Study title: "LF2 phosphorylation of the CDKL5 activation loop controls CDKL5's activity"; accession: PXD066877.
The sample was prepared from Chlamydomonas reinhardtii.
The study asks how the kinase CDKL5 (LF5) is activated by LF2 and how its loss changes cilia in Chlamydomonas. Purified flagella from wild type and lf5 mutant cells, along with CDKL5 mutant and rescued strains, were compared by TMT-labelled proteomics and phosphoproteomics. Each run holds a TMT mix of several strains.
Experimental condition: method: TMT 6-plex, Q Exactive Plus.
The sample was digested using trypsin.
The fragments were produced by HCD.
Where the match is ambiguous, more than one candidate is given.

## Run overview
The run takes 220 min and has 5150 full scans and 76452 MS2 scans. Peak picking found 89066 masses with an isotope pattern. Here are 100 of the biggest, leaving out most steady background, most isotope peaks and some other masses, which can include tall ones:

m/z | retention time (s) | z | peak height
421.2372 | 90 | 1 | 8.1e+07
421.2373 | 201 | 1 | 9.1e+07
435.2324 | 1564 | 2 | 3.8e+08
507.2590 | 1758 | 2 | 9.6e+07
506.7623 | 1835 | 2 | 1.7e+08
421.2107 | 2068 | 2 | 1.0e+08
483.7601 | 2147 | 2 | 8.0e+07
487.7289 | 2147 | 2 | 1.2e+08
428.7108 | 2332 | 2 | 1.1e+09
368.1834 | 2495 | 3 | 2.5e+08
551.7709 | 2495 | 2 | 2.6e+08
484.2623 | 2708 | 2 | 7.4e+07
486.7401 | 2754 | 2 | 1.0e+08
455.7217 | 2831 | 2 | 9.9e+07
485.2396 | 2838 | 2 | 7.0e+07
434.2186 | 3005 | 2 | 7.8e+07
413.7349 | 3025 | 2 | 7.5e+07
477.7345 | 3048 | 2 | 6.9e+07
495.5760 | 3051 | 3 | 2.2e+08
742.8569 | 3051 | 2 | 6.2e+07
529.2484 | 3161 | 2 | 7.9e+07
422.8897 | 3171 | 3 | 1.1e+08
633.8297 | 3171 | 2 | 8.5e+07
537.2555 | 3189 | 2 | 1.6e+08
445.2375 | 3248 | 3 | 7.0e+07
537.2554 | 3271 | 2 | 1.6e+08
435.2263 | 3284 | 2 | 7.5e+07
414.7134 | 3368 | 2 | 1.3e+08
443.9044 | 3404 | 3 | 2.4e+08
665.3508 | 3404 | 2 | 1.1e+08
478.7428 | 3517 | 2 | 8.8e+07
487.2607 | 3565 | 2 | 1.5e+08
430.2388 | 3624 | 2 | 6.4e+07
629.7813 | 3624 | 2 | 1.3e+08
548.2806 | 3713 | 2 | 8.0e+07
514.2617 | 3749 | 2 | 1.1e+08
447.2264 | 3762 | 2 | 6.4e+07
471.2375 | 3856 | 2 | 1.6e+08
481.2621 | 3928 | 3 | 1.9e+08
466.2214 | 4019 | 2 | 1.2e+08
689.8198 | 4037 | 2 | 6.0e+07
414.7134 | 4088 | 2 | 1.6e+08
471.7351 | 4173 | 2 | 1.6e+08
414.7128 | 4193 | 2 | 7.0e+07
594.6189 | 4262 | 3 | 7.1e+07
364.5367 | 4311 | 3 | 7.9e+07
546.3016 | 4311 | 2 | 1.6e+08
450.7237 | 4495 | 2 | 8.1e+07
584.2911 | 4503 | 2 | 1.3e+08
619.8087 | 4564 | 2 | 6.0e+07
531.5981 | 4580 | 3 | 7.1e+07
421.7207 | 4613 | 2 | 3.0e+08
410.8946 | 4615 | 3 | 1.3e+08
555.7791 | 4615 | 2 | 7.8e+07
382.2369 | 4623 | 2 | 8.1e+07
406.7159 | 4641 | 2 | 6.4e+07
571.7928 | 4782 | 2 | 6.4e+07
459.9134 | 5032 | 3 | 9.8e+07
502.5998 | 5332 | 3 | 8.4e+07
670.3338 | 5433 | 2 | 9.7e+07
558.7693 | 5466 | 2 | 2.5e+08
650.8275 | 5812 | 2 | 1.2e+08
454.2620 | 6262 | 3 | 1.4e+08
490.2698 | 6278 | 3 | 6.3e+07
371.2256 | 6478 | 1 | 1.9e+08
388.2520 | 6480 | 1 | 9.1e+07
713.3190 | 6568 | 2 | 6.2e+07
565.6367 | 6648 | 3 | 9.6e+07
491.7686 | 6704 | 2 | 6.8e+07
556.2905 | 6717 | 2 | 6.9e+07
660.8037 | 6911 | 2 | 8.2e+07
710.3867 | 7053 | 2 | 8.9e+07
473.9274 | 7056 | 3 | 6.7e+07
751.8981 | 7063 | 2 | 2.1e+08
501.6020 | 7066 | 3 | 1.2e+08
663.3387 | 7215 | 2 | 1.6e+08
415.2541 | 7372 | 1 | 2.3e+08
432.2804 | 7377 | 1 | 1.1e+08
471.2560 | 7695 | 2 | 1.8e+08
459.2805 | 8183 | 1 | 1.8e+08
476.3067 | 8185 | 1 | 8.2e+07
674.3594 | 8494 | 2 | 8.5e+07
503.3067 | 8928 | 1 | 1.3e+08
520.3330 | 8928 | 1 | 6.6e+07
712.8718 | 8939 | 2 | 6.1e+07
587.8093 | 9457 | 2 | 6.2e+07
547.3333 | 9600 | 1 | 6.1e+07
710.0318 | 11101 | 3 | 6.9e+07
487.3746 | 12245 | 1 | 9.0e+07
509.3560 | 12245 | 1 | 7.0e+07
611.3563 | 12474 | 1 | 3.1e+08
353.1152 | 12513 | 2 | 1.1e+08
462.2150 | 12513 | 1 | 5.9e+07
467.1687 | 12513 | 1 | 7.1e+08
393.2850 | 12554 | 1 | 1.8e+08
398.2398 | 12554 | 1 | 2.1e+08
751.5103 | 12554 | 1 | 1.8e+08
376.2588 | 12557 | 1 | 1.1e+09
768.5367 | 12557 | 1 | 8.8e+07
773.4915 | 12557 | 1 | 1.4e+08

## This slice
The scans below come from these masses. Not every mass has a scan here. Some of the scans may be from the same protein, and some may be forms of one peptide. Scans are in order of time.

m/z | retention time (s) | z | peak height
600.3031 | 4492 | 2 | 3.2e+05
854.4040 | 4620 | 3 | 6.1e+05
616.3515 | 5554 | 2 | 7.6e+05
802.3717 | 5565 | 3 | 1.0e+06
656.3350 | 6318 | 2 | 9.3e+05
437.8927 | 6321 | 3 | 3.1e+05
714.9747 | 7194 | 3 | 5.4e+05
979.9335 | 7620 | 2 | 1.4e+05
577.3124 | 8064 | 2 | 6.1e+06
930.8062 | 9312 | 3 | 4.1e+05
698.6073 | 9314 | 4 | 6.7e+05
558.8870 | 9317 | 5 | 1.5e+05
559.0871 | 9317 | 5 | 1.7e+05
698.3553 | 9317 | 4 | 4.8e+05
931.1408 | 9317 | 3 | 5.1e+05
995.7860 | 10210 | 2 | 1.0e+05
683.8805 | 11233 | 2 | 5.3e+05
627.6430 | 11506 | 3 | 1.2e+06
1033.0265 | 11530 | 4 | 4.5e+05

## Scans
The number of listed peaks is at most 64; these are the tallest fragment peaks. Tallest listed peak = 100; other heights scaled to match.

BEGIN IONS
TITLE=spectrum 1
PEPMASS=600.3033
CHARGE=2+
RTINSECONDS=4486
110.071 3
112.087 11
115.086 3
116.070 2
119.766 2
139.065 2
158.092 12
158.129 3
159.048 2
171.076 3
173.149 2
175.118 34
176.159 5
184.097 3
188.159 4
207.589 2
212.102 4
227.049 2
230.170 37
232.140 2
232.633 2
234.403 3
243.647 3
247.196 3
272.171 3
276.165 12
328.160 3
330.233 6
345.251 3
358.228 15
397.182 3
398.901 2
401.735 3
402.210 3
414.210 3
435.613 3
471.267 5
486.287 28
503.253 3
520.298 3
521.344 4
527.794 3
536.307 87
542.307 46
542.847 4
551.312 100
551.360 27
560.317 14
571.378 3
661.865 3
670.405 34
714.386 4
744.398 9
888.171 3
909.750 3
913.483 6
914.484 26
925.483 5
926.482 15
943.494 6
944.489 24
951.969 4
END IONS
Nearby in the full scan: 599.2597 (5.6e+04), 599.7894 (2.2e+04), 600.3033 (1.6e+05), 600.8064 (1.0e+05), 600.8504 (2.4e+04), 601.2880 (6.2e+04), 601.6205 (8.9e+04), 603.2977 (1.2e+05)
Proposed sequence: (+229.16)-QQLASS(+79.97)TR, probability 55%; else (+229.16)-QQLAS(+79.97)STR, probability 30%
Too few site-determining ions to place the modification firmly.
From: Ion transport domain-containing protein (CHLRE_10g420500v5, A0A2K3D953)
Peak assignments (first sequence): imm R-17 (112.087) | y1-17 (158.092) | y1 (175.118) | intact tag (230.170) | y2 (276.165) | a1 (330.233) | b1 (358.228) | b2 (486.287) | y5-98 (503.253) | precursor-98^2+ (551.312) | a3 (571.378) | b4 (670.405) | y7-98 (744.398)

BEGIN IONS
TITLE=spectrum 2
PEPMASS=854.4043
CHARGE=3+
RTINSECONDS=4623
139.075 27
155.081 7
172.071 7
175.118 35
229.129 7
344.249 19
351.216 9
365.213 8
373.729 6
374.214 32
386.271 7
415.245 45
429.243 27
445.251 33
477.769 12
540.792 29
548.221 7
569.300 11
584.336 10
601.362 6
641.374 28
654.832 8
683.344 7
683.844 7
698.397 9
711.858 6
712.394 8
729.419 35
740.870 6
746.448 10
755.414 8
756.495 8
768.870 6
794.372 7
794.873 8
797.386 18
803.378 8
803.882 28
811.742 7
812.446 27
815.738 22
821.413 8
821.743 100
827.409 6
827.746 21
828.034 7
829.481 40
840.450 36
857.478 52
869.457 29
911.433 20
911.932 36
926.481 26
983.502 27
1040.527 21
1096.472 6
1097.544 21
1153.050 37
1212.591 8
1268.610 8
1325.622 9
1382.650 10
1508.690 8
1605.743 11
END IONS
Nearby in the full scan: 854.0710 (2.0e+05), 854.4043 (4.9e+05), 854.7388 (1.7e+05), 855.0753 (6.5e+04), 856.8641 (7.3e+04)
Proposed sequence: (+229.16)-RSQQQPGS(+79.97)GGGGGGGGGGGGGPVAGAAR picked at isotope +1, probability 99%
From: Ion transport domain-containing protein (CHLRE_10g420500v5, A0A2K3D953)
Peak assignments: internal PG (155.081) | internal GGG (172.071) | y1 (175.118) | y2-17 (229.129) | b4^2+ (365.213) | y4 (374.214) | b1 (386.271) | b5^2+ (429.243) | y5 (445.251) | b6^2+ (477.769) | b8-98^2+ (540.792) | b9-98^2+ (569.300) | b3-17 (584.336) | b3 (601.362) | y7 (641.374) | b12-98^2+ (654.832) | b13-98^2+ (683.344) | b13-98^2+ M+1 (683.844) | y8 (698.397) | b14-98^2+ (711.858) | b4-17 (712.394) | b4 (729.419) | y9 (755.414) | b16-98^2+ (768.870) | b17-98^2+ (797.386) | y23-98^2+ (803.378) | y23-98^2+ M+1 (803.882) | precursor-98^3+ (821.413) | precursor-98^3+ M+1 (821.743) | a5 (829.481) | b5-17 (840.450) | b5 (857.478) | y11 (869.457) | b21-98^2+ (911.433) | b21-98^2+ M+1 (911.932) | y12 (926.481) | y13 (983.502) | y14 (1040.527) | y15 (1097.544) | y18 (1268.610) | y19 (1325.622) | y20 (1382.650) | y22-98 (1508.690) | y23-98 (1605.743)

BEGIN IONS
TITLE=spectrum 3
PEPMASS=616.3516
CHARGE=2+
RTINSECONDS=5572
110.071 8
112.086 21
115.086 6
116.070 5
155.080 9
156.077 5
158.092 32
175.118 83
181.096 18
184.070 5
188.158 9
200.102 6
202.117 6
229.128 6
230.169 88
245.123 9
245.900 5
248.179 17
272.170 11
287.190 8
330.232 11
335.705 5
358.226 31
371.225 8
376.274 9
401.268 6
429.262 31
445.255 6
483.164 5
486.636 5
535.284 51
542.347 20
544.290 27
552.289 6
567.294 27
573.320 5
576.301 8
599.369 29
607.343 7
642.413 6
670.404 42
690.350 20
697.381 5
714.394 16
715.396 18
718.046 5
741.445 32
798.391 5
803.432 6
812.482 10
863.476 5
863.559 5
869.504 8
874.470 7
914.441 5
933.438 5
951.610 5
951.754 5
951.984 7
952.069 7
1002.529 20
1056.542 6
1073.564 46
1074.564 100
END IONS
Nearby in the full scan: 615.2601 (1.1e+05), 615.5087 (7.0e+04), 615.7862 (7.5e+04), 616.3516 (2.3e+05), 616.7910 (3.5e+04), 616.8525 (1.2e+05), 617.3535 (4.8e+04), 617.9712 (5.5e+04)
Proposed sequence: (+229.16)-GAALGAAAGTSR, probability 99%
From: 5-methyltetrahydropteroyltriglutamate--homocysteine S-methyltransferase (CHLRE_03g180750v5, A8JH37)
Peak assignments: imm R-17 (112.086) | y1-17 (158.092) | y1 (175.118) | internal GAA (200.102) | intact tag (230.169) | y2-17 (245.123) | b1 (287.190) | a2 (330.232) | b2 (358.226) | a3 (401.268) | b3 (429.262) | b4 (542.347) | b5 (599.369) | precursor-18^2+ (607.343) | a6 (642.413) | b6 (670.404) | y8 (690.350) | b7 (741.445) | y9 (803.432) | b8 (812.482) | b9 (869.504) | y10 (874.470)

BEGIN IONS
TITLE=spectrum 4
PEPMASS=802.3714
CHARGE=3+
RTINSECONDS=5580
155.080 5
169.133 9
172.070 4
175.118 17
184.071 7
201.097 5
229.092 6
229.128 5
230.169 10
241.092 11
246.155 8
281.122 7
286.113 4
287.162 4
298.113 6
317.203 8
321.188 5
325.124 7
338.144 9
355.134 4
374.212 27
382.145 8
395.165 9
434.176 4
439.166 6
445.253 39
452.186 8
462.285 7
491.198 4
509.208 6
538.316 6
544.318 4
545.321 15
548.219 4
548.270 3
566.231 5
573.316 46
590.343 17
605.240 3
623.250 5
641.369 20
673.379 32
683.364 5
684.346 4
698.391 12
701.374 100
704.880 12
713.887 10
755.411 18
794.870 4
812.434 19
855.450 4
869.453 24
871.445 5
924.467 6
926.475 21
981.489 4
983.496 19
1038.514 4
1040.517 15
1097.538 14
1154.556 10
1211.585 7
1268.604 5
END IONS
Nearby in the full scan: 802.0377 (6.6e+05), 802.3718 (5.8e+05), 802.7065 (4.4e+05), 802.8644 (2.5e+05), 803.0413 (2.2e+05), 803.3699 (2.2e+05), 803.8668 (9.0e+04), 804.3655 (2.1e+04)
Proposed sequence: (+229.16)-SQQQPGS(+79.97)GGGGGGGGGGGGGPVAGAAR picked at isotope +1, probability 99%
From: Ion transport domain-containing protein (CHLRE_10g420500v5, A0A2K3D953)
Peak assignments: internal PG (155.080) | internal GGG (172.070) | y1 (175.118) | internal GGGG (229.092) | y2-17 (229.128) | intact tag (230.169) | y2 (246.155) | b1 (317.203) | y7^2+ (321.188) | y4 (374.212) | y6 (544.318) | a3 (545.321) | b3 (573.316) | y7 (641.369) | a4 (673.379) | b4-18 (683.364) | b4-17 (684.346) | y8 (698.391) | b4 (701.374) | y9 (755.411) | y10 (812.434) | b6 (855.450) | y11 (869.453) | b7-98 (924.467) | y12 (926.475) | b8-98 (981.489) | y13 (983.496) | b9-98 (1038.514) | y14 (1040.517) | y15 (1097.538) | y16 (1154.556) | y17 (1211.585) | y18 (1268.604)

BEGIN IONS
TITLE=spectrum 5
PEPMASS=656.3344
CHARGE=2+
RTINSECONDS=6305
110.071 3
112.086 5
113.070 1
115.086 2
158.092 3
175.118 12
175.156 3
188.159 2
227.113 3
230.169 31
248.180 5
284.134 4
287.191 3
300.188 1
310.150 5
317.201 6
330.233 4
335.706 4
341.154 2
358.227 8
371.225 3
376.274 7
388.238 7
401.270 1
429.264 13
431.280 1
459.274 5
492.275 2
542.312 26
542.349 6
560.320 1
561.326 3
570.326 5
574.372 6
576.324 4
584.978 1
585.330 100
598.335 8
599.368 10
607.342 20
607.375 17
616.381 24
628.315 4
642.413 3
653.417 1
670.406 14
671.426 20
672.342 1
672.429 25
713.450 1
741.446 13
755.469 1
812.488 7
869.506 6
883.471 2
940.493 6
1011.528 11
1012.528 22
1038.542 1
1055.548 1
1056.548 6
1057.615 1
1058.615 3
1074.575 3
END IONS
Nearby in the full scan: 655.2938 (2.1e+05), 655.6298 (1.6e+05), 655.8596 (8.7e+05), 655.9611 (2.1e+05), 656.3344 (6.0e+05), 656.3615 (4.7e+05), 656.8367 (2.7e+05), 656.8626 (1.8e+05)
Relative to scan 3, this peptide measures about 79.97 Da heavier. Shared peaks include scan 3's b3, b4, b5, b6, b7, b8, b9 and y1.
Proposed sequence: (+229.16)-GAALGAAAGTS(+79.97)R, probability 80%; else (+229.16)-GAALGAAAGT(+79.97)SR, probability 20%
Too few site-determining ions to place the modification firmly.
From: 5-methyltetrahydropteroyltriglutamate--homocysteine S-methyltransferase (CHLRE_03g180750v5, A8JH37)
Peak assignments (first sequence): imm R-17 (112.086) | y1-17 (158.092) | y1 (175.118) | intact tag (230.169) | b1 (287.191) | a2 (330.233) | b2 (358.227) | a3 (401.270) | b3 (429.264) | b4 (542.349) | b5 (599.368) | precursor-98^2+ (607.342) | a6 (642.413) | b6 (670.406) | y8-98 (672.342) | a7 (713.450) | b7 (741.446) | b8 (812.488) | b9 (869.506)

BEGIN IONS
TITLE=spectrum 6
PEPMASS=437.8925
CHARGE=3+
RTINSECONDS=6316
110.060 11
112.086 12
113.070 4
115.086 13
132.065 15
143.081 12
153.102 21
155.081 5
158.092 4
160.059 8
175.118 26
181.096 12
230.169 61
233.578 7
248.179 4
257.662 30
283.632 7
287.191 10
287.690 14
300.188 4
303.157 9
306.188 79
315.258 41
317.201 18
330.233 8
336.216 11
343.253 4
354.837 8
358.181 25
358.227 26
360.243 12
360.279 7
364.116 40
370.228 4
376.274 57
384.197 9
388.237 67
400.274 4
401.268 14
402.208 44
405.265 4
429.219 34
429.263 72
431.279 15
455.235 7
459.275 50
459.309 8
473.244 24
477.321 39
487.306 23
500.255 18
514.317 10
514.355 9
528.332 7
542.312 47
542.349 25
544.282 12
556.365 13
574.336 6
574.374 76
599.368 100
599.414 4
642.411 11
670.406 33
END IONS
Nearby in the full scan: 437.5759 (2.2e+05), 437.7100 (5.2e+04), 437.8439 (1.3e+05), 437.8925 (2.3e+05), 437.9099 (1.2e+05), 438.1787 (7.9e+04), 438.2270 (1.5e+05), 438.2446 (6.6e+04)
Relative to scan 3, this peptide measures about 79.97 Da heavier. Recurring here: that scan's b1, b2, b3, b4, b5, b6 and y1.
Proposed sequence: (+229.16)-GAALGAAAGTS(+79.97)R, probability 75%; else (+229.16)-GAALGAAAGT(+79.97)SR, probability 25%
Too few site-determining ions to place the modification firmly.
From: 5-methyltetrahydropteroyltriglutamate--homocysteine S-methyltransferase (CHLRE_03g180750v5, A8JH37)
Peak assignments (first sequence): imm R-17 (112.086) | y1-17 (158.092) | y1 (175.118) | intact tag (230.169) | b1 (287.191) | a2 (330.233) | b2 (358.227) | a3 (401.268) | y4-98 (402.208) | b3 (429.263) | y5-98 (473.244) | a4 (514.355) | b4 (542.349) | y6-98 (544.282) | b5 (599.368) | a6 (642.411) | b6 (670.406)

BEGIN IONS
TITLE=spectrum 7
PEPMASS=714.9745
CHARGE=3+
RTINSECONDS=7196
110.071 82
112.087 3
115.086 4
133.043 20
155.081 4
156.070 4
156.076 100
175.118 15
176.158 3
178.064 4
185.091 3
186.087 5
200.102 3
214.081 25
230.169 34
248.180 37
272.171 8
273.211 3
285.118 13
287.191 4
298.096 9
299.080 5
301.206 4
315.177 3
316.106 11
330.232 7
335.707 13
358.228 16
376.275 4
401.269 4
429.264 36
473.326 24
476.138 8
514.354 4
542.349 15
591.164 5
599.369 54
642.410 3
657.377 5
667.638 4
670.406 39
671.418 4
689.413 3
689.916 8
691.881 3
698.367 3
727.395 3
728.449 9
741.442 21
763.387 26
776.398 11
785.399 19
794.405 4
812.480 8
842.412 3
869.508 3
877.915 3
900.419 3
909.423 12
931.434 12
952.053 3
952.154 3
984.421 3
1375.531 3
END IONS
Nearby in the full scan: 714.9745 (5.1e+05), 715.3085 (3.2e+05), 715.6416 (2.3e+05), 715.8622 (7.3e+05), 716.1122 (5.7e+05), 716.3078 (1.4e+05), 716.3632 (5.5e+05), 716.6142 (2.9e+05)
Against scan 3, the neutral mass is about 911.21 Da heavier. Shared peaks include scan 3's b2, b3, b4, b5, b6, b7, b8 and b9.
Proposed sequence: (+229.16)-GAALGAAAGTS(+79.97)RC(+57.02)VDC(+57.02)C(+57.02)H, probability 65%; else (+229.16)-GAALGAAAGT(+79.97)SRC(+57.02)VDC(+57.02)C(+57.02)H, probability 35%
Too few site-determining ions to place the modification firmly.
From: 5-methyltetrahydropteroyltriglutamate--homocysteine S-methyltransferase (CHLRE_03g180750v5, A8JH37)
Peak assignments (first sequence): imm H (110.071) | imm R-17 (112.087) | imm C(cam) (133.043) | y1 (156.076) | internal GAA (200.102) | intact tag (230.169) | b1 (287.191) | y2-18 (298.096) | y2 (316.106) | a2 (330.232) | b2 (358.228) | a3 (401.269) | b3 (429.264) | y3 (476.138) | a4 (514.354) | b4 (542.349) | y4 (591.164) | b5 (599.369) | a6 (642.410) | b6 (670.406) | b7 (741.442) | b15-98^2+ (785.399) | b8 (812.480) | b9 (869.508) | y12-98 (1375.531)

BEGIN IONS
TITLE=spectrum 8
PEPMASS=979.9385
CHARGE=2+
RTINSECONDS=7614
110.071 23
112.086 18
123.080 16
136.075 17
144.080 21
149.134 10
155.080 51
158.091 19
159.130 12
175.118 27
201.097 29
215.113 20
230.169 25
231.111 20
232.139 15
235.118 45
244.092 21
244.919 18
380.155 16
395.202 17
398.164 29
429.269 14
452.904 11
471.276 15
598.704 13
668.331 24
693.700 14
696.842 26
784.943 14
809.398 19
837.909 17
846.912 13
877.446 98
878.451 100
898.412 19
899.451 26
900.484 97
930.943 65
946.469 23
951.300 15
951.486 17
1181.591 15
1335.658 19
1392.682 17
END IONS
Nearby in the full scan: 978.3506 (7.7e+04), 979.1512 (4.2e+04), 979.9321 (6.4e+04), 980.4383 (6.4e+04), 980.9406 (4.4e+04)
Proposed sequence: unidentified

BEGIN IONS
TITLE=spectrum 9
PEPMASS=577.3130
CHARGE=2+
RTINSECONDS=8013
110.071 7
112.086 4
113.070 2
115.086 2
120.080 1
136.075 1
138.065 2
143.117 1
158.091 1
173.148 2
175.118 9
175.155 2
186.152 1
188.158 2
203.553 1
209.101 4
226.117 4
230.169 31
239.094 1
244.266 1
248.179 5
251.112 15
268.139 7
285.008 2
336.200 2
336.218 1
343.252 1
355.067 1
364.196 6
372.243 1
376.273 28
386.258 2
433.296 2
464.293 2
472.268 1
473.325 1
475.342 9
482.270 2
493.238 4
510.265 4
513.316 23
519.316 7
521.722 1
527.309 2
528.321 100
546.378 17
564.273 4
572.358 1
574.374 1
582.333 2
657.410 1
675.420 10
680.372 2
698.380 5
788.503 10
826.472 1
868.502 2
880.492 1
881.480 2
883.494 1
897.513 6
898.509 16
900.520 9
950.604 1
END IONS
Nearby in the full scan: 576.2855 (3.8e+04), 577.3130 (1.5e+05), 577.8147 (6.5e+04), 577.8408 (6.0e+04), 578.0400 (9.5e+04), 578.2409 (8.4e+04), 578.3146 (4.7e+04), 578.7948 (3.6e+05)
Proposed sequence: (+42.01)-S(+79.97)RLEAVK(+229.16), probability 99%
From: Ion transport domain-containing protein (CHLRE_10g420500v5, A0A2K3D953)
Peak assignments: imm R-17 (112.086) | intact tag (230.169) | b2-98 (268.139) | y1 (376.273) | y6-17^2+ (464.293) | y2 (475.342) | b4-98 (510.265) | precursor-98^2+ (528.321) | y3 (546.378) | y4-18 (657.410) | y4 (675.420) | b6-98 (680.372) | y5 (788.503)

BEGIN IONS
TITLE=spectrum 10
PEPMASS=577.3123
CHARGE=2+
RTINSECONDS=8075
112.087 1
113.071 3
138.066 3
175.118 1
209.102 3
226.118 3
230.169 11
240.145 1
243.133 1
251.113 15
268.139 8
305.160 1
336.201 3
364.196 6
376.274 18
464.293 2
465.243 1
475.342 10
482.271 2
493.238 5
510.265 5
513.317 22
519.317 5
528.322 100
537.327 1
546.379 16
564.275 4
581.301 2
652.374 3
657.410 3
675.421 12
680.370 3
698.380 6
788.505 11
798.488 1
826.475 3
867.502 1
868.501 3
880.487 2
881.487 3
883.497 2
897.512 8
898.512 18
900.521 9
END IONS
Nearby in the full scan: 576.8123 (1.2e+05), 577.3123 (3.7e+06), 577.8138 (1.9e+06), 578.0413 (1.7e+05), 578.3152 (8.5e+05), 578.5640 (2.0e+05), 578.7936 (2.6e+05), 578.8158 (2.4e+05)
Same precursor as scan 9. The peaks in common include that scan's y1, y2, y3, y4 and y5.
Proposed sequence: (+42.01)-S(+79.97)RLEAVK(+229.16), probability 99%
From: Ion transport domain-containing protein (CHLRE_10g420500v5, A0A2K3D953)
Peak assignments: imm R-17 (112.087) | intact tag (230.169) | internal LE (243.133) | b2-98 (268.139) | y1 (376.274) | y6-17^2+ (464.293) | y2 (475.342) | b4-98 (510.265) | precursor-98^2+ (528.322) | y3 (546.379) | b5-98 (581.301) | y4-18 (657.410) | y4 (675.421) | b6-98 (680.370) | y5 (788.505)

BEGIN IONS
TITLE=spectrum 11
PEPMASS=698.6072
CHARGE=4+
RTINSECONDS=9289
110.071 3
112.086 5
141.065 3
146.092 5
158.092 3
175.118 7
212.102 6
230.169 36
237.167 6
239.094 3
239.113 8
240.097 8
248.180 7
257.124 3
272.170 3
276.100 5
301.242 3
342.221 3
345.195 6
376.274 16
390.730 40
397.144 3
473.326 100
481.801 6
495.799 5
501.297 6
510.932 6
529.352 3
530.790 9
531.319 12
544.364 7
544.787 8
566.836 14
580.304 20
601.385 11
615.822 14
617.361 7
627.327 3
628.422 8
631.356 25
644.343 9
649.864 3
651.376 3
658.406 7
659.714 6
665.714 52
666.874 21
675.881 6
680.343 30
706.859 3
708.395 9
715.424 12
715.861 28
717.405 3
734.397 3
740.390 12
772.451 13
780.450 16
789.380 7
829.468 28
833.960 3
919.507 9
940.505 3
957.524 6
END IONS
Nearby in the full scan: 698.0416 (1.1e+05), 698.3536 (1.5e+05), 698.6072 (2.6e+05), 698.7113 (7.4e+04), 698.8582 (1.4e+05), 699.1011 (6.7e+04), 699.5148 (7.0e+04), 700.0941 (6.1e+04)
Proposed sequence: (+229.16)-DRPIS(+79.97)PLAAEAM(+15.99)QQQGGGGGAPK(+229.16) picked at isotope +1, probability 99%
From: Protein kinase domain-containing protein (CHLRE_17g700133v5, A0A2K3CNV4)
Peak assignments: imm R-17 (112.086) | intact tag (230.169) | y2^2+ (237.167) | internal QQ (257.124) | internal M(+15.99)Q (276.100) | b1 (345.195) | y1 (376.274) | b5-98^2+ (390.730) | y2 (473.326) | b7-98^2+ (495.799) | b2 (501.297) | b8-98^2+ (531.319) | y3 (544.364) | b7^2+ (544.787) | b9-98^2+ (566.836) | b8^2+ (580.304) | y4 (601.385) | b9^2+ (615.822) | b10-98^2+ (631.356) | y5 (658.406) | b11-98^2+ (666.874) | b10^2+ (680.343) | b11-18^2+ (706.859) | y6 (715.424) | b11^2+ (715.861) | b12-98^2+ (740.390) | y7 (772.451) | b5-98 (780.450) | b12^2+ (789.380) | y8 (829.468) | y9-17 (940.505) | y9 (957.524)

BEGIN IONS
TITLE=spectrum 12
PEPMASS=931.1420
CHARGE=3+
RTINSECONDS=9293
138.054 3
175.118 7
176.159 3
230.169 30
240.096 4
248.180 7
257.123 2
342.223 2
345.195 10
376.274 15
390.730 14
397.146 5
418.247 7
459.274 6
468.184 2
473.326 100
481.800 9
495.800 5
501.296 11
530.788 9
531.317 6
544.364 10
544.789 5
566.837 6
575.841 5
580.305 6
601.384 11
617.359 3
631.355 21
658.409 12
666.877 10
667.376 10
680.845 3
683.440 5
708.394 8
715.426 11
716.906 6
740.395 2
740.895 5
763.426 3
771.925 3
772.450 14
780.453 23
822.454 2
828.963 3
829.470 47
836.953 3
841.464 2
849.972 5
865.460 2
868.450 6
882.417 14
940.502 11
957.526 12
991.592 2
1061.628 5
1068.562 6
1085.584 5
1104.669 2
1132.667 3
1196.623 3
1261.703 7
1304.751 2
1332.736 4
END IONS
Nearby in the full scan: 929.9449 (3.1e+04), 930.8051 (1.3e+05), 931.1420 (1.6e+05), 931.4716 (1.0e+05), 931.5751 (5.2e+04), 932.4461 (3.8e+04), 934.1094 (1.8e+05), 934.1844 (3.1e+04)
Proposed sequence: (+229.16)-DRPIS(+79.97)PLAAEAM(+15.99)QQQGGGGGAPK(+229.16) picked at isotope +1, probability 99%
From: Protein kinase domain-containing protein (CHLRE_17g700133v5, A0A2K3CNV4)
Peak assignments: intact tag (230.169) | internal QQ (257.123) | b1 (345.195) | y1 (376.274) | b5-98^2+ (390.730) | y2 (473.326) | b7-98^2+ (495.800) | b2 (501.296) | b8-98^2+ (531.317) | y3 (544.364) | b7^2+ (544.789) | b9-98^2+ (566.837) | b8^2+ (580.305) | y4 (601.384) | b10-98^2+ (631.355) | y5 (658.409) | b11-98^2+ (666.877) | b11-98^2+ M+1 (667.376) | y12^2+ (680.845) | y6 (715.426) | b12-98^2+ (740.395) | b12-98^2+ M+1 (740.895) | y7 (772.450) | b5-98 (780.453) | y8 (829.470) | b14-98^2+ (868.450) | y9-17 (940.502) | y9 (957.526) | b8-98 (1061.628) | y10-17 (1068.562) | y10 (1085.584) | b9-98 (1132.667) | y11-17 (1196.623) | b10-98 (1261.703) | b11-98 (1332.736)

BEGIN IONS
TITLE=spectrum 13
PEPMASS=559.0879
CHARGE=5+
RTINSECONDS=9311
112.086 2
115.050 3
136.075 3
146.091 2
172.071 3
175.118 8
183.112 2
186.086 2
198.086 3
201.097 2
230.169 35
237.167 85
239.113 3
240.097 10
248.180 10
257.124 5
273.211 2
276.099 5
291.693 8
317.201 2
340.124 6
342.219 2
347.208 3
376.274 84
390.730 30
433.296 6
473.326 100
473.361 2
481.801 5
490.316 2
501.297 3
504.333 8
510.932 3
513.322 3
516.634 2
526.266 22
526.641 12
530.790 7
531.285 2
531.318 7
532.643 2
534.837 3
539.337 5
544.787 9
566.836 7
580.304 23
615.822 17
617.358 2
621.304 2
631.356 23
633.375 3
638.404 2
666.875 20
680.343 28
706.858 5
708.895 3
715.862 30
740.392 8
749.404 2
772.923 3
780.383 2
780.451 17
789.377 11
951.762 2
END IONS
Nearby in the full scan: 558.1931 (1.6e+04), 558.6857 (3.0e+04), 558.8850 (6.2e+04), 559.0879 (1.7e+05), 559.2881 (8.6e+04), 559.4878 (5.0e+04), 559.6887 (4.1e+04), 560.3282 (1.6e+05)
Proposed sequence: (+229.16)-DRPIS(+79.97)PLAAEAM(+15.99)QQQGGGGGAPK(+229.16) picked at isotope +1, probability 90%
From: Protein kinase domain-containing protein (CHLRE_17g700133v5, A0A2K3CNV4)
Peak assignments: imm R-17 (112.086) | internal GG (115.050) | internal GGG (172.071) | internal QG (186.086) | intact tag (230.169) | y2^2+ (237.167) | internal QQ (257.124) | internal M(+15.99)Q (276.099) | a1 (317.201) | y1 (376.274) | b5-98^2+ (390.730) | y2 (473.326) | b2 (501.297) | b8-98^2+ (531.318) | b7^2+ (544.787) | b9-98^2+ (566.836) | b8^2+ (580.304) | b9^2+ (615.822) | b10-98^2+ (631.356) | b11-98^2+ (666.875) | b10^2+ (680.343) | b11-18^2+ (706.858) | b11^2+ (715.862) | b12-98^2+ (740.392) | b5-98 (780.451) | b12^2+ (789.377)

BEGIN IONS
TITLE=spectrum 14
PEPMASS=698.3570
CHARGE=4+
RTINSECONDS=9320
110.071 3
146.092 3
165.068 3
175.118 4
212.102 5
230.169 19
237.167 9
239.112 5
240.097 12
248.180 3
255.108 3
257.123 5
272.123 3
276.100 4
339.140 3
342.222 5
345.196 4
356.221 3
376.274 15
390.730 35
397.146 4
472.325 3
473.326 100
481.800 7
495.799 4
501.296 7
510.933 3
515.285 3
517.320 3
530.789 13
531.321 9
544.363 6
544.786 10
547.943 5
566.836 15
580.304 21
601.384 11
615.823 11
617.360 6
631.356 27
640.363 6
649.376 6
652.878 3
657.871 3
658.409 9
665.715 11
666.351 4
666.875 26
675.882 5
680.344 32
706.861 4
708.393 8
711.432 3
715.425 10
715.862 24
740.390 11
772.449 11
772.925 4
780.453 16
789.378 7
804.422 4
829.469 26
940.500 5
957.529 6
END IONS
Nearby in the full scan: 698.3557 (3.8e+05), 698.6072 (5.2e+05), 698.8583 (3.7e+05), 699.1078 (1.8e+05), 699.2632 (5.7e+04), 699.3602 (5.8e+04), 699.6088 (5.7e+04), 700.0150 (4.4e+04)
Proposed sequence: (+229.16)-DRPIS(+79.97)PLAAEAM(+15.99)QQQGGGGGAPK(+229.16), probability 99%
From: Protein kinase domain-containing protein (CHLRE_17g700133v5, A0A2K3CNV4)
Peak assignments: intact tag (230.169) | y2^2+ (237.167) | internal QQ (257.123) | internal AAE (272.123) | internal M(+15.99)Q (276.100) | b1 (345.196) | b4^2+ (356.221) | y1 (376.274) | b5-98^2+ (390.730) | y2 (473.326) | b7-98^2+ (495.799) | b2 (501.296) | b8-98^2+ (531.321) | y3 (544.363) | b7^2+ (544.786) | b9-98^2+ (566.836) | b8^2+ (580.304) | y4 (601.384) | b9^2+ (615.823) | b10-98^2+ (631.356) | y5 (658.409) | b11-98^2+ (666.875) | b10^2+ (680.344) | b11-18^2+ (706.861) | b4 (711.432) | y6 (715.425) | b11^2+ (715.862) | b12-98^2+ (740.390) | y7 (772.449) | b5-98 (780.453) | b12^2+ (789.378) | b13-98^2+ (804.422) | y8 (829.469) | y9-17 (940.500) | y9 (957.529)

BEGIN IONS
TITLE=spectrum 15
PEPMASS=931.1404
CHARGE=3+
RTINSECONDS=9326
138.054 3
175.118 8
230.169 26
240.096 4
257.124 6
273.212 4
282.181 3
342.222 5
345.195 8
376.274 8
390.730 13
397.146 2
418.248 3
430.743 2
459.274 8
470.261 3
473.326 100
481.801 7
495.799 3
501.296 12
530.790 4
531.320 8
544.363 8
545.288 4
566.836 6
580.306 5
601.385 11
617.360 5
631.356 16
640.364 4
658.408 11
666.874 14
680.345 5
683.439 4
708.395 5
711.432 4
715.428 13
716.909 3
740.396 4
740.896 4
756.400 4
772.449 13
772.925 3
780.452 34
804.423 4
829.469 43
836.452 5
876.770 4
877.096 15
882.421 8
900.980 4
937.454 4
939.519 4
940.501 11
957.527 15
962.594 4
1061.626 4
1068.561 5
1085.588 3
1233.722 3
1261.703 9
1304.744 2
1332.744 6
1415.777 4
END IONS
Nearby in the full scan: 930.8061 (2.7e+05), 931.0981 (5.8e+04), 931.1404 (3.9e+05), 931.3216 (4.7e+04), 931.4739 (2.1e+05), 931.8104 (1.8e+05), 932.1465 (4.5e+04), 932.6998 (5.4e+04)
Proposed sequence: (+229.16)-DRPIS(+79.97)PLAAEAM(+15.99)QQQGGGGGAPK(+229.16) picked at isotope +1, probability 99%
From: Protein kinase domain-containing protein (CHLRE_17g700133v5, A0A2K3CNV4)
Peak assignments: intact tag (230.169) | internal QQ (257.124) | internal PLA (282.181) | b1 (345.195) | y1 (376.274) | b5-98^2+ (390.730) | y2 (473.326) | b7-98^2+ (495.799) | b2 (501.296) | b8-98^2+ (531.320) | y3 (544.363) | b9-98^2+ (566.836) | b8^2+ (580.306) | y4 (601.385) | b10-98^2+ (631.356) | y5 (658.408) | b11-98^2+ (666.874) | b10^2+ (680.345) | a4 (683.439) | b4 (711.432) | y6 (715.428) | b12-98^2+ (740.396) | b12-98^2+ M+1 (740.896) | y7 (772.449) | b5-98 (780.452) | b13-98^2+ (804.423) | y8 (829.469) | y9-17 (940.501) | y9 (957.527) | b8-98 (1061.626) | y10-17 (1068.561) | y10 (1085.588) | b10-98 (1261.703) | b11-98 (1332.744)

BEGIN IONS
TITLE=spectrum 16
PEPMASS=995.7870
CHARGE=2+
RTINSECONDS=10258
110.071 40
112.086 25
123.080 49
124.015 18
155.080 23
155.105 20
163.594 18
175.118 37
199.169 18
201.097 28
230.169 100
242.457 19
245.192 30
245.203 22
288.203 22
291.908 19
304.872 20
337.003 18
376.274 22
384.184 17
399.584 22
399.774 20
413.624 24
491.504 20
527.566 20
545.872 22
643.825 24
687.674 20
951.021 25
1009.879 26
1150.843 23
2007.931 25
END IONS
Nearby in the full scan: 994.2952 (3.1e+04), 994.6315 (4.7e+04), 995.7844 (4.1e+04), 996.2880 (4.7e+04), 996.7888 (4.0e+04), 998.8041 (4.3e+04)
Proposed sequence: no confident match

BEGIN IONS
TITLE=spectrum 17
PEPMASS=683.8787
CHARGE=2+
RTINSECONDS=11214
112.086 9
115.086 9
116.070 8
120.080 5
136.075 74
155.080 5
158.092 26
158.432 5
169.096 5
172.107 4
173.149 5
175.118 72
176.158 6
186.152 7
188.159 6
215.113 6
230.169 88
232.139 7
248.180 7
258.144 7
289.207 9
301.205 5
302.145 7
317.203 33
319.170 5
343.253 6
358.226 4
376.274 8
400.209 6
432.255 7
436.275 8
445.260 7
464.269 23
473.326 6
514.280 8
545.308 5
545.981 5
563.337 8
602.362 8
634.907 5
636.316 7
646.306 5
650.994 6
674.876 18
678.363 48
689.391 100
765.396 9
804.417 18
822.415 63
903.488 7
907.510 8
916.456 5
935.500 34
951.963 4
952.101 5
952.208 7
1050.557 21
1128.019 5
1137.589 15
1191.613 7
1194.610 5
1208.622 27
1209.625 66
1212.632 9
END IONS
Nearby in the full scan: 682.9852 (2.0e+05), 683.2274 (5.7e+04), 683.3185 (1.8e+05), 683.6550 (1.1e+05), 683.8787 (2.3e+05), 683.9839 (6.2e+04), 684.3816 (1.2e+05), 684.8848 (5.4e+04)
Proposed sequence: (+229.16)-SFVDSGILSGR, probability 99%
From: 5-methyltetrahydropteroyltriglutamate--homocysteine S-methyltransferase (CHLRE_03g180750v5, A8JH37)
Peak assignments: imm R-17 (112.086) | imm F (120.080) | y1-17 (158.092) | y1 (175.118) | y2-17 (215.113) | intact tag (230.169) | y2 (232.139) | internal SGI (258.144) | a1 (289.207) | y3-17 (302.145) | b1 (317.203) | y3 (319.170) | y4 (432.255) | a2 (436.275) | b2 (464.269) | b3 (563.337) | y6 (602.362) | precursor-18^2+ (674.876) | b4 (678.363) | y7 (689.391) | b5 (765.396) | y8 (804.417) | b6 (822.415) | y9 (903.488) | a7 (907.510) | b7 (935.500) | y10 (1050.557)

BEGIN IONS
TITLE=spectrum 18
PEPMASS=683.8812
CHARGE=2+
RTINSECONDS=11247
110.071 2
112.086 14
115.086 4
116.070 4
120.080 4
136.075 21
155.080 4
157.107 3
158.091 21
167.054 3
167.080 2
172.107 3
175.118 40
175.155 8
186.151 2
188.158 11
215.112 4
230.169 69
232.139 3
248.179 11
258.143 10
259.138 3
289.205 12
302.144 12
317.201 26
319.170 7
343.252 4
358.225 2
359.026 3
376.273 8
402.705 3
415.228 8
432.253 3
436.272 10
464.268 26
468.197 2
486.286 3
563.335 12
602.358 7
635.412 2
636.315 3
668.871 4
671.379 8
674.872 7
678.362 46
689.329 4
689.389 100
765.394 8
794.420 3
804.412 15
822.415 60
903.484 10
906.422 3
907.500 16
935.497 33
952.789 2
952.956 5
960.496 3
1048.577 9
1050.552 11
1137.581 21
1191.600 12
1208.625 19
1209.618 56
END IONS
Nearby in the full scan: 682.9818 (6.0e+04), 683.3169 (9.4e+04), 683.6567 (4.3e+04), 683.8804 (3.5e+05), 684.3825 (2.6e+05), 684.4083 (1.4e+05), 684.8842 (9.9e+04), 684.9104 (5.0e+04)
The same precursor as scan 17. Recurring here: that scan's y2, y3, y4, y6, y7, y8, y9 and y10.
Proposed sequence: (+229.16)-SFVDSGILSGR, probability 99%
From: 5-methyltetrahydropteroyltriglutamate--homocysteine S-methyltransferase (CHLRE_03g180750v5, A8JH37)
Peak assignments: imm R-17 (112.086) | imm F (120.080) | y1-18 (157.107) | y1-17 (158.091) | y1 (175.118) | y2-17 (215.112) | intact tag (230.169) | y2 (232.139) | internal SGI (258.143) | a1 (289.205) | y3-17 (302.144) | b1 (317.201) | y3 (319.170) | y4-17 (415.228) | y4 (432.253) | a2 (436.272) | b2 (464.268) | b3 (563.335) | y6 (602.358) | y7-18 (671.379) | precursor-18^2+ (674.872) | b4 (678.362) | y7 (689.389) | b5 (765.394) | a6 (794.420) | y8 (804.412) | b6 (822.415) | y9 (903.484) | a7 (907.500) | b7 (935.497) | b8 (1048.577) | y10 (1050.552)

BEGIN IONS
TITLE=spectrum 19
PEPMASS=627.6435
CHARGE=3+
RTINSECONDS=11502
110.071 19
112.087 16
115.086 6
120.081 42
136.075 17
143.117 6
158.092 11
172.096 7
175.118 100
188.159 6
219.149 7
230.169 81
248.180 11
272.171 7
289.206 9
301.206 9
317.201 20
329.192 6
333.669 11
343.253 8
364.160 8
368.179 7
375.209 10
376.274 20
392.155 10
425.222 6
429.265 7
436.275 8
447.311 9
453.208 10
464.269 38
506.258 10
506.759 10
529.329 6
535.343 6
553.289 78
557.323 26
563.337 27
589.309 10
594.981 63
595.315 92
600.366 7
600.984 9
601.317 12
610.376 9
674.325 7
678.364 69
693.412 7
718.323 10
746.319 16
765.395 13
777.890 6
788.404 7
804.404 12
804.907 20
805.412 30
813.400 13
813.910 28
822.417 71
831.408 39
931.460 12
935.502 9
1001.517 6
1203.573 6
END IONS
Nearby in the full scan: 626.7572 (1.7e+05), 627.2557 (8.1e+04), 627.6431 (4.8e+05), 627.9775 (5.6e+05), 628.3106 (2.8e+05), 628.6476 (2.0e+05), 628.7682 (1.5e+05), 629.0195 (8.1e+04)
Compared with scan 18, this peptide measures about 514.16 Da heavier. The peaks in common include that scan's b1, b2, b3, b4, b5, b6, b7 and y1.
Proposed sequence: (+229.16)-SFVDSGILS(+79.97)GRYDR, probability 99%
From: 5-methyltetrahydropteroyltriglutamate--homocysteine S-methyltransferase (CHLRE_03g180750v5, A8JH37)
Peak assignments: imm R-17 (112.087) | imm F (120.081) | imm Y (136.075) | y1-17 (158.092) | y1 (175.118) | intact tag (230.169) | a1 (289.206) | b1 (317.201) | y5^2+ (333.669) | y6-98^2+ (368.179) | a2 (436.275) | y3 (453.208) | b2 (464.269) | a3 (535.343) | y10-98^2+ (553.289) | b3 (563.337) | precursor-98^3+ (594.981) | precursor-98^3+ M+1 (595.315) | b4 (678.364) | b5 (765.395) | b6-18 (804.404) | b13-98^2+ (804.907) | b13-98^2+ M+1 (805.412) | b6 (822.417) | b7 (935.502)

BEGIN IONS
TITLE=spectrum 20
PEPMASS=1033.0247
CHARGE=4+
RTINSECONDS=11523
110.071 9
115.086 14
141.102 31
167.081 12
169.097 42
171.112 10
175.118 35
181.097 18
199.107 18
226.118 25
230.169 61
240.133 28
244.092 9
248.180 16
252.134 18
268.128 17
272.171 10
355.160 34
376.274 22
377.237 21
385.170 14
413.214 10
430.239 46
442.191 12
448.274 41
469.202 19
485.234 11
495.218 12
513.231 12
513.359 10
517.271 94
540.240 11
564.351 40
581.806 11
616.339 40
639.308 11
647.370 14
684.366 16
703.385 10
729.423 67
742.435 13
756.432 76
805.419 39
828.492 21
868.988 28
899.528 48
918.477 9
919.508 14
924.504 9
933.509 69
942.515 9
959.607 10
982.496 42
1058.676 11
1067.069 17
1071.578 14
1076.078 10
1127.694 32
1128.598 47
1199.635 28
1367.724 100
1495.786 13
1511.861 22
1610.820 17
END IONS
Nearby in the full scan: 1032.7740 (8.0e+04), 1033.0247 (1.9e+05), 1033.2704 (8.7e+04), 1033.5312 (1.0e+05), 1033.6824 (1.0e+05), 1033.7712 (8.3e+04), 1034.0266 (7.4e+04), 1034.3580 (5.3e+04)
Proposed sequence: (+229.16)-FAPGK(+229.16)VS(+79.97)PTGEPQEPSTPTAN(+0.98)GAPAAGGDAVLVSPASR picked at isotope +1, probability 90%
From: Protein kinase domain-containing protein (CHLRE_17g700133v5, A0A2K3CNV4)
Peak assignments: internal AP-28 (141.102) | internal AP (169.097) | internal AV (171.112) | y1 (175.118) | internal PT-18 (181.097) | internal PT (199.107) | internal PQ (226.118) | intact tag (230.169) | internal APA (240.133) | internal AN(+0.98)G (244.092) | internal EPQ (355.160) | b1 (377.237) | internal PTGE (385.170) | y4-17 (413.214) | y4 (430.239) | internal QEPS (442.191) | b2 (448.274) | internal PAAGGD (469.202) | internal PTAN(+0.98)GA (513.231) | y5 (517.271) | b7-98^2+ (564.351) | y6 (616.339) | y15^2+ (684.366) | b9-18^2+ (703.385) | y7 (729.423) | b11-98^2+ (756.432) | b11^2+ (805.419) | y8 (828.492) | b13-98^2+ (868.988) | y9 (899.528) | b14-98^2+ (933.509) | b5 (959.607) | b14^2+ (982.496) | b6 (1058.676) | y11 (1071.578) | b17-98^2+ (1076.078) | b7-98 (1127.694) | y12 (1128.598) | y13 (1199.635) | y15 (1367.724) | y17 (1495.786) | b11-98 (1511.861) | y18 (1610.820)

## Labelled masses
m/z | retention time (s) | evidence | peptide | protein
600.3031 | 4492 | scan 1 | (+229.16)-QQLASS(+79.97)TR (site uncertain) | Ion transport domain-containing protein (A0A2K3D953)
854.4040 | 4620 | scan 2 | (+229.16)-RSQQQPGS(+79.97)GGGGGGGGGGGGGPVAGAAR picked at isotope +1 | Ion transport domain-containing protein (A0A2K3D953)
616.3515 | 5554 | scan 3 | (+229.16)-GAALGAAAGTSR | 5-methyltetrahydropteroyltriglutamate--homocysteine S-methyltransferase (A8JH37)
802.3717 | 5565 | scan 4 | (+229.16)-SQQQPGS(+79.97)GGGGGGGGGGGGGPVAGAAR picked at isotope +1 | Ion transport domain-containing protein (A0A2K3D953)
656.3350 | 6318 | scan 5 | (+229.16)-GAALGAAAGTS(+79.97)R (site uncertain) | 5-methyltetrahydropteroyltriglutamate--homocysteine S-methyltransferase (A8JH37)
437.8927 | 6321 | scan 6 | (+229.16)-GAALGAAAGTS(+79.97)R (site uncertain) | 5-methyltetrahydropteroyltriglutamate--homocysteine S-methyltransferase (A8JH37)
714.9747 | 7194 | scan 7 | (+229.16)-GAALGAAAGTS(+79.97)RC(+57.02)VDC(+57.02)C(+57.02)H (site uncertain) | 5-methyltetrahydropteroyltriglutamate--homocysteine S-methyltransferase (A8JH37)
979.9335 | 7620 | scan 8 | no label | -
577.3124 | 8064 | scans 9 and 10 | (+42.01)-S(+79.97)RLEAVK(+229.16) | Ion transport domain-containing protein (A0A2K3D953)
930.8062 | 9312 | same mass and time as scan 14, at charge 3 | (+229.16)-DRPIS(+79.97)PLAAEAM(+15.99)QQQGGGGGAPK(+229.16) | Protein kinase domain-containing protein (A0A2K3CNV4)
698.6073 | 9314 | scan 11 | (+229.16)-DRPIS(+79.97)PLAAEAM(+15.99)QQQGGGGGAPK(+229.16) picked at isotope +1 | Protein kinase domain-containing protein (A0A2K3CNV4)
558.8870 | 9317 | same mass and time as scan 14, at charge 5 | (+229.16)-DRPIS(+79.97)PLAAEAM(+15.99)QQQGGGGGAPK(+229.16) | Protein kinase domain-containing protein (A0A2K3CNV4)
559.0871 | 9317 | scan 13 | (+229.16)-DRPIS(+79.97)PLAAEAM(+15.99)QQQGGGGGAPK(+229.16) picked at isotope +1 | Protein kinase domain-containing protein (A0A2K3CNV4)
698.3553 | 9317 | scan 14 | (+229.16)-DRPIS(+79.97)PLAAEAM(+15.99)QQQGGGGGAPK(+229.16) | Protein kinase domain-containing protein (A0A2K3CNV4)
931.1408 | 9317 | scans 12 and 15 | (+229.16)-DRPIS(+79.97)PLAAEAM(+15.99)QQQGGGGGAPK(+229.16) picked at isotope +1 | Protein kinase domain-containing protein (A0A2K3CNV4)
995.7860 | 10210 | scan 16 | no label | -
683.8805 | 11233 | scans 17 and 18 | (+229.16)-SFVDSGILSGR | 5-methyltetrahydropteroyltriglutamate--homocysteine S-methyltransferase (A8JH37)
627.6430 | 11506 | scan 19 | (+229.16)-SFVDSGILS(+79.97)GRYDR | 5-methyltetrahydropteroyltriglutamate--homocysteine S-methyltransferase (A8JH37)
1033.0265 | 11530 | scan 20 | (+229.16)-FAPGK(+229.16)VS(+79.97)PTGEPQEPSTPTAN(+0.98)GAPAAGGDAVLVSPASR picked at isotope +1 | Protein kinase domain-containing protein (A0A2K3CNV4)

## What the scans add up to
- Scans 1, 2, 4, 9 and 10: 4 peptides of Ion transport domain-containing protein (CHLRE_10g420500v5, A0A2K3D953). These scans cover residues 2-8, 876-883 and 1082-1109 of its 1343 residues.
- Scans 3, 5, 6, 7, 17, 18 and 19: 4 peptides of 5-methyltetrahydropteroyltriglutamate--homocysteine S-methyltransferase (CHLRE_03g180750v5, A8JH37). These scans cover residues 729-742 and 798-815 of its 815 residues.
- Scans 11, 12, 13, 14, 15 and 20: 2 peptides of Protein kinase domain-containing protein (CHLRE_17g700133v5, A0A2K3CNV4). These scans cover residues 148-185 and 680-702 of its 733 residues.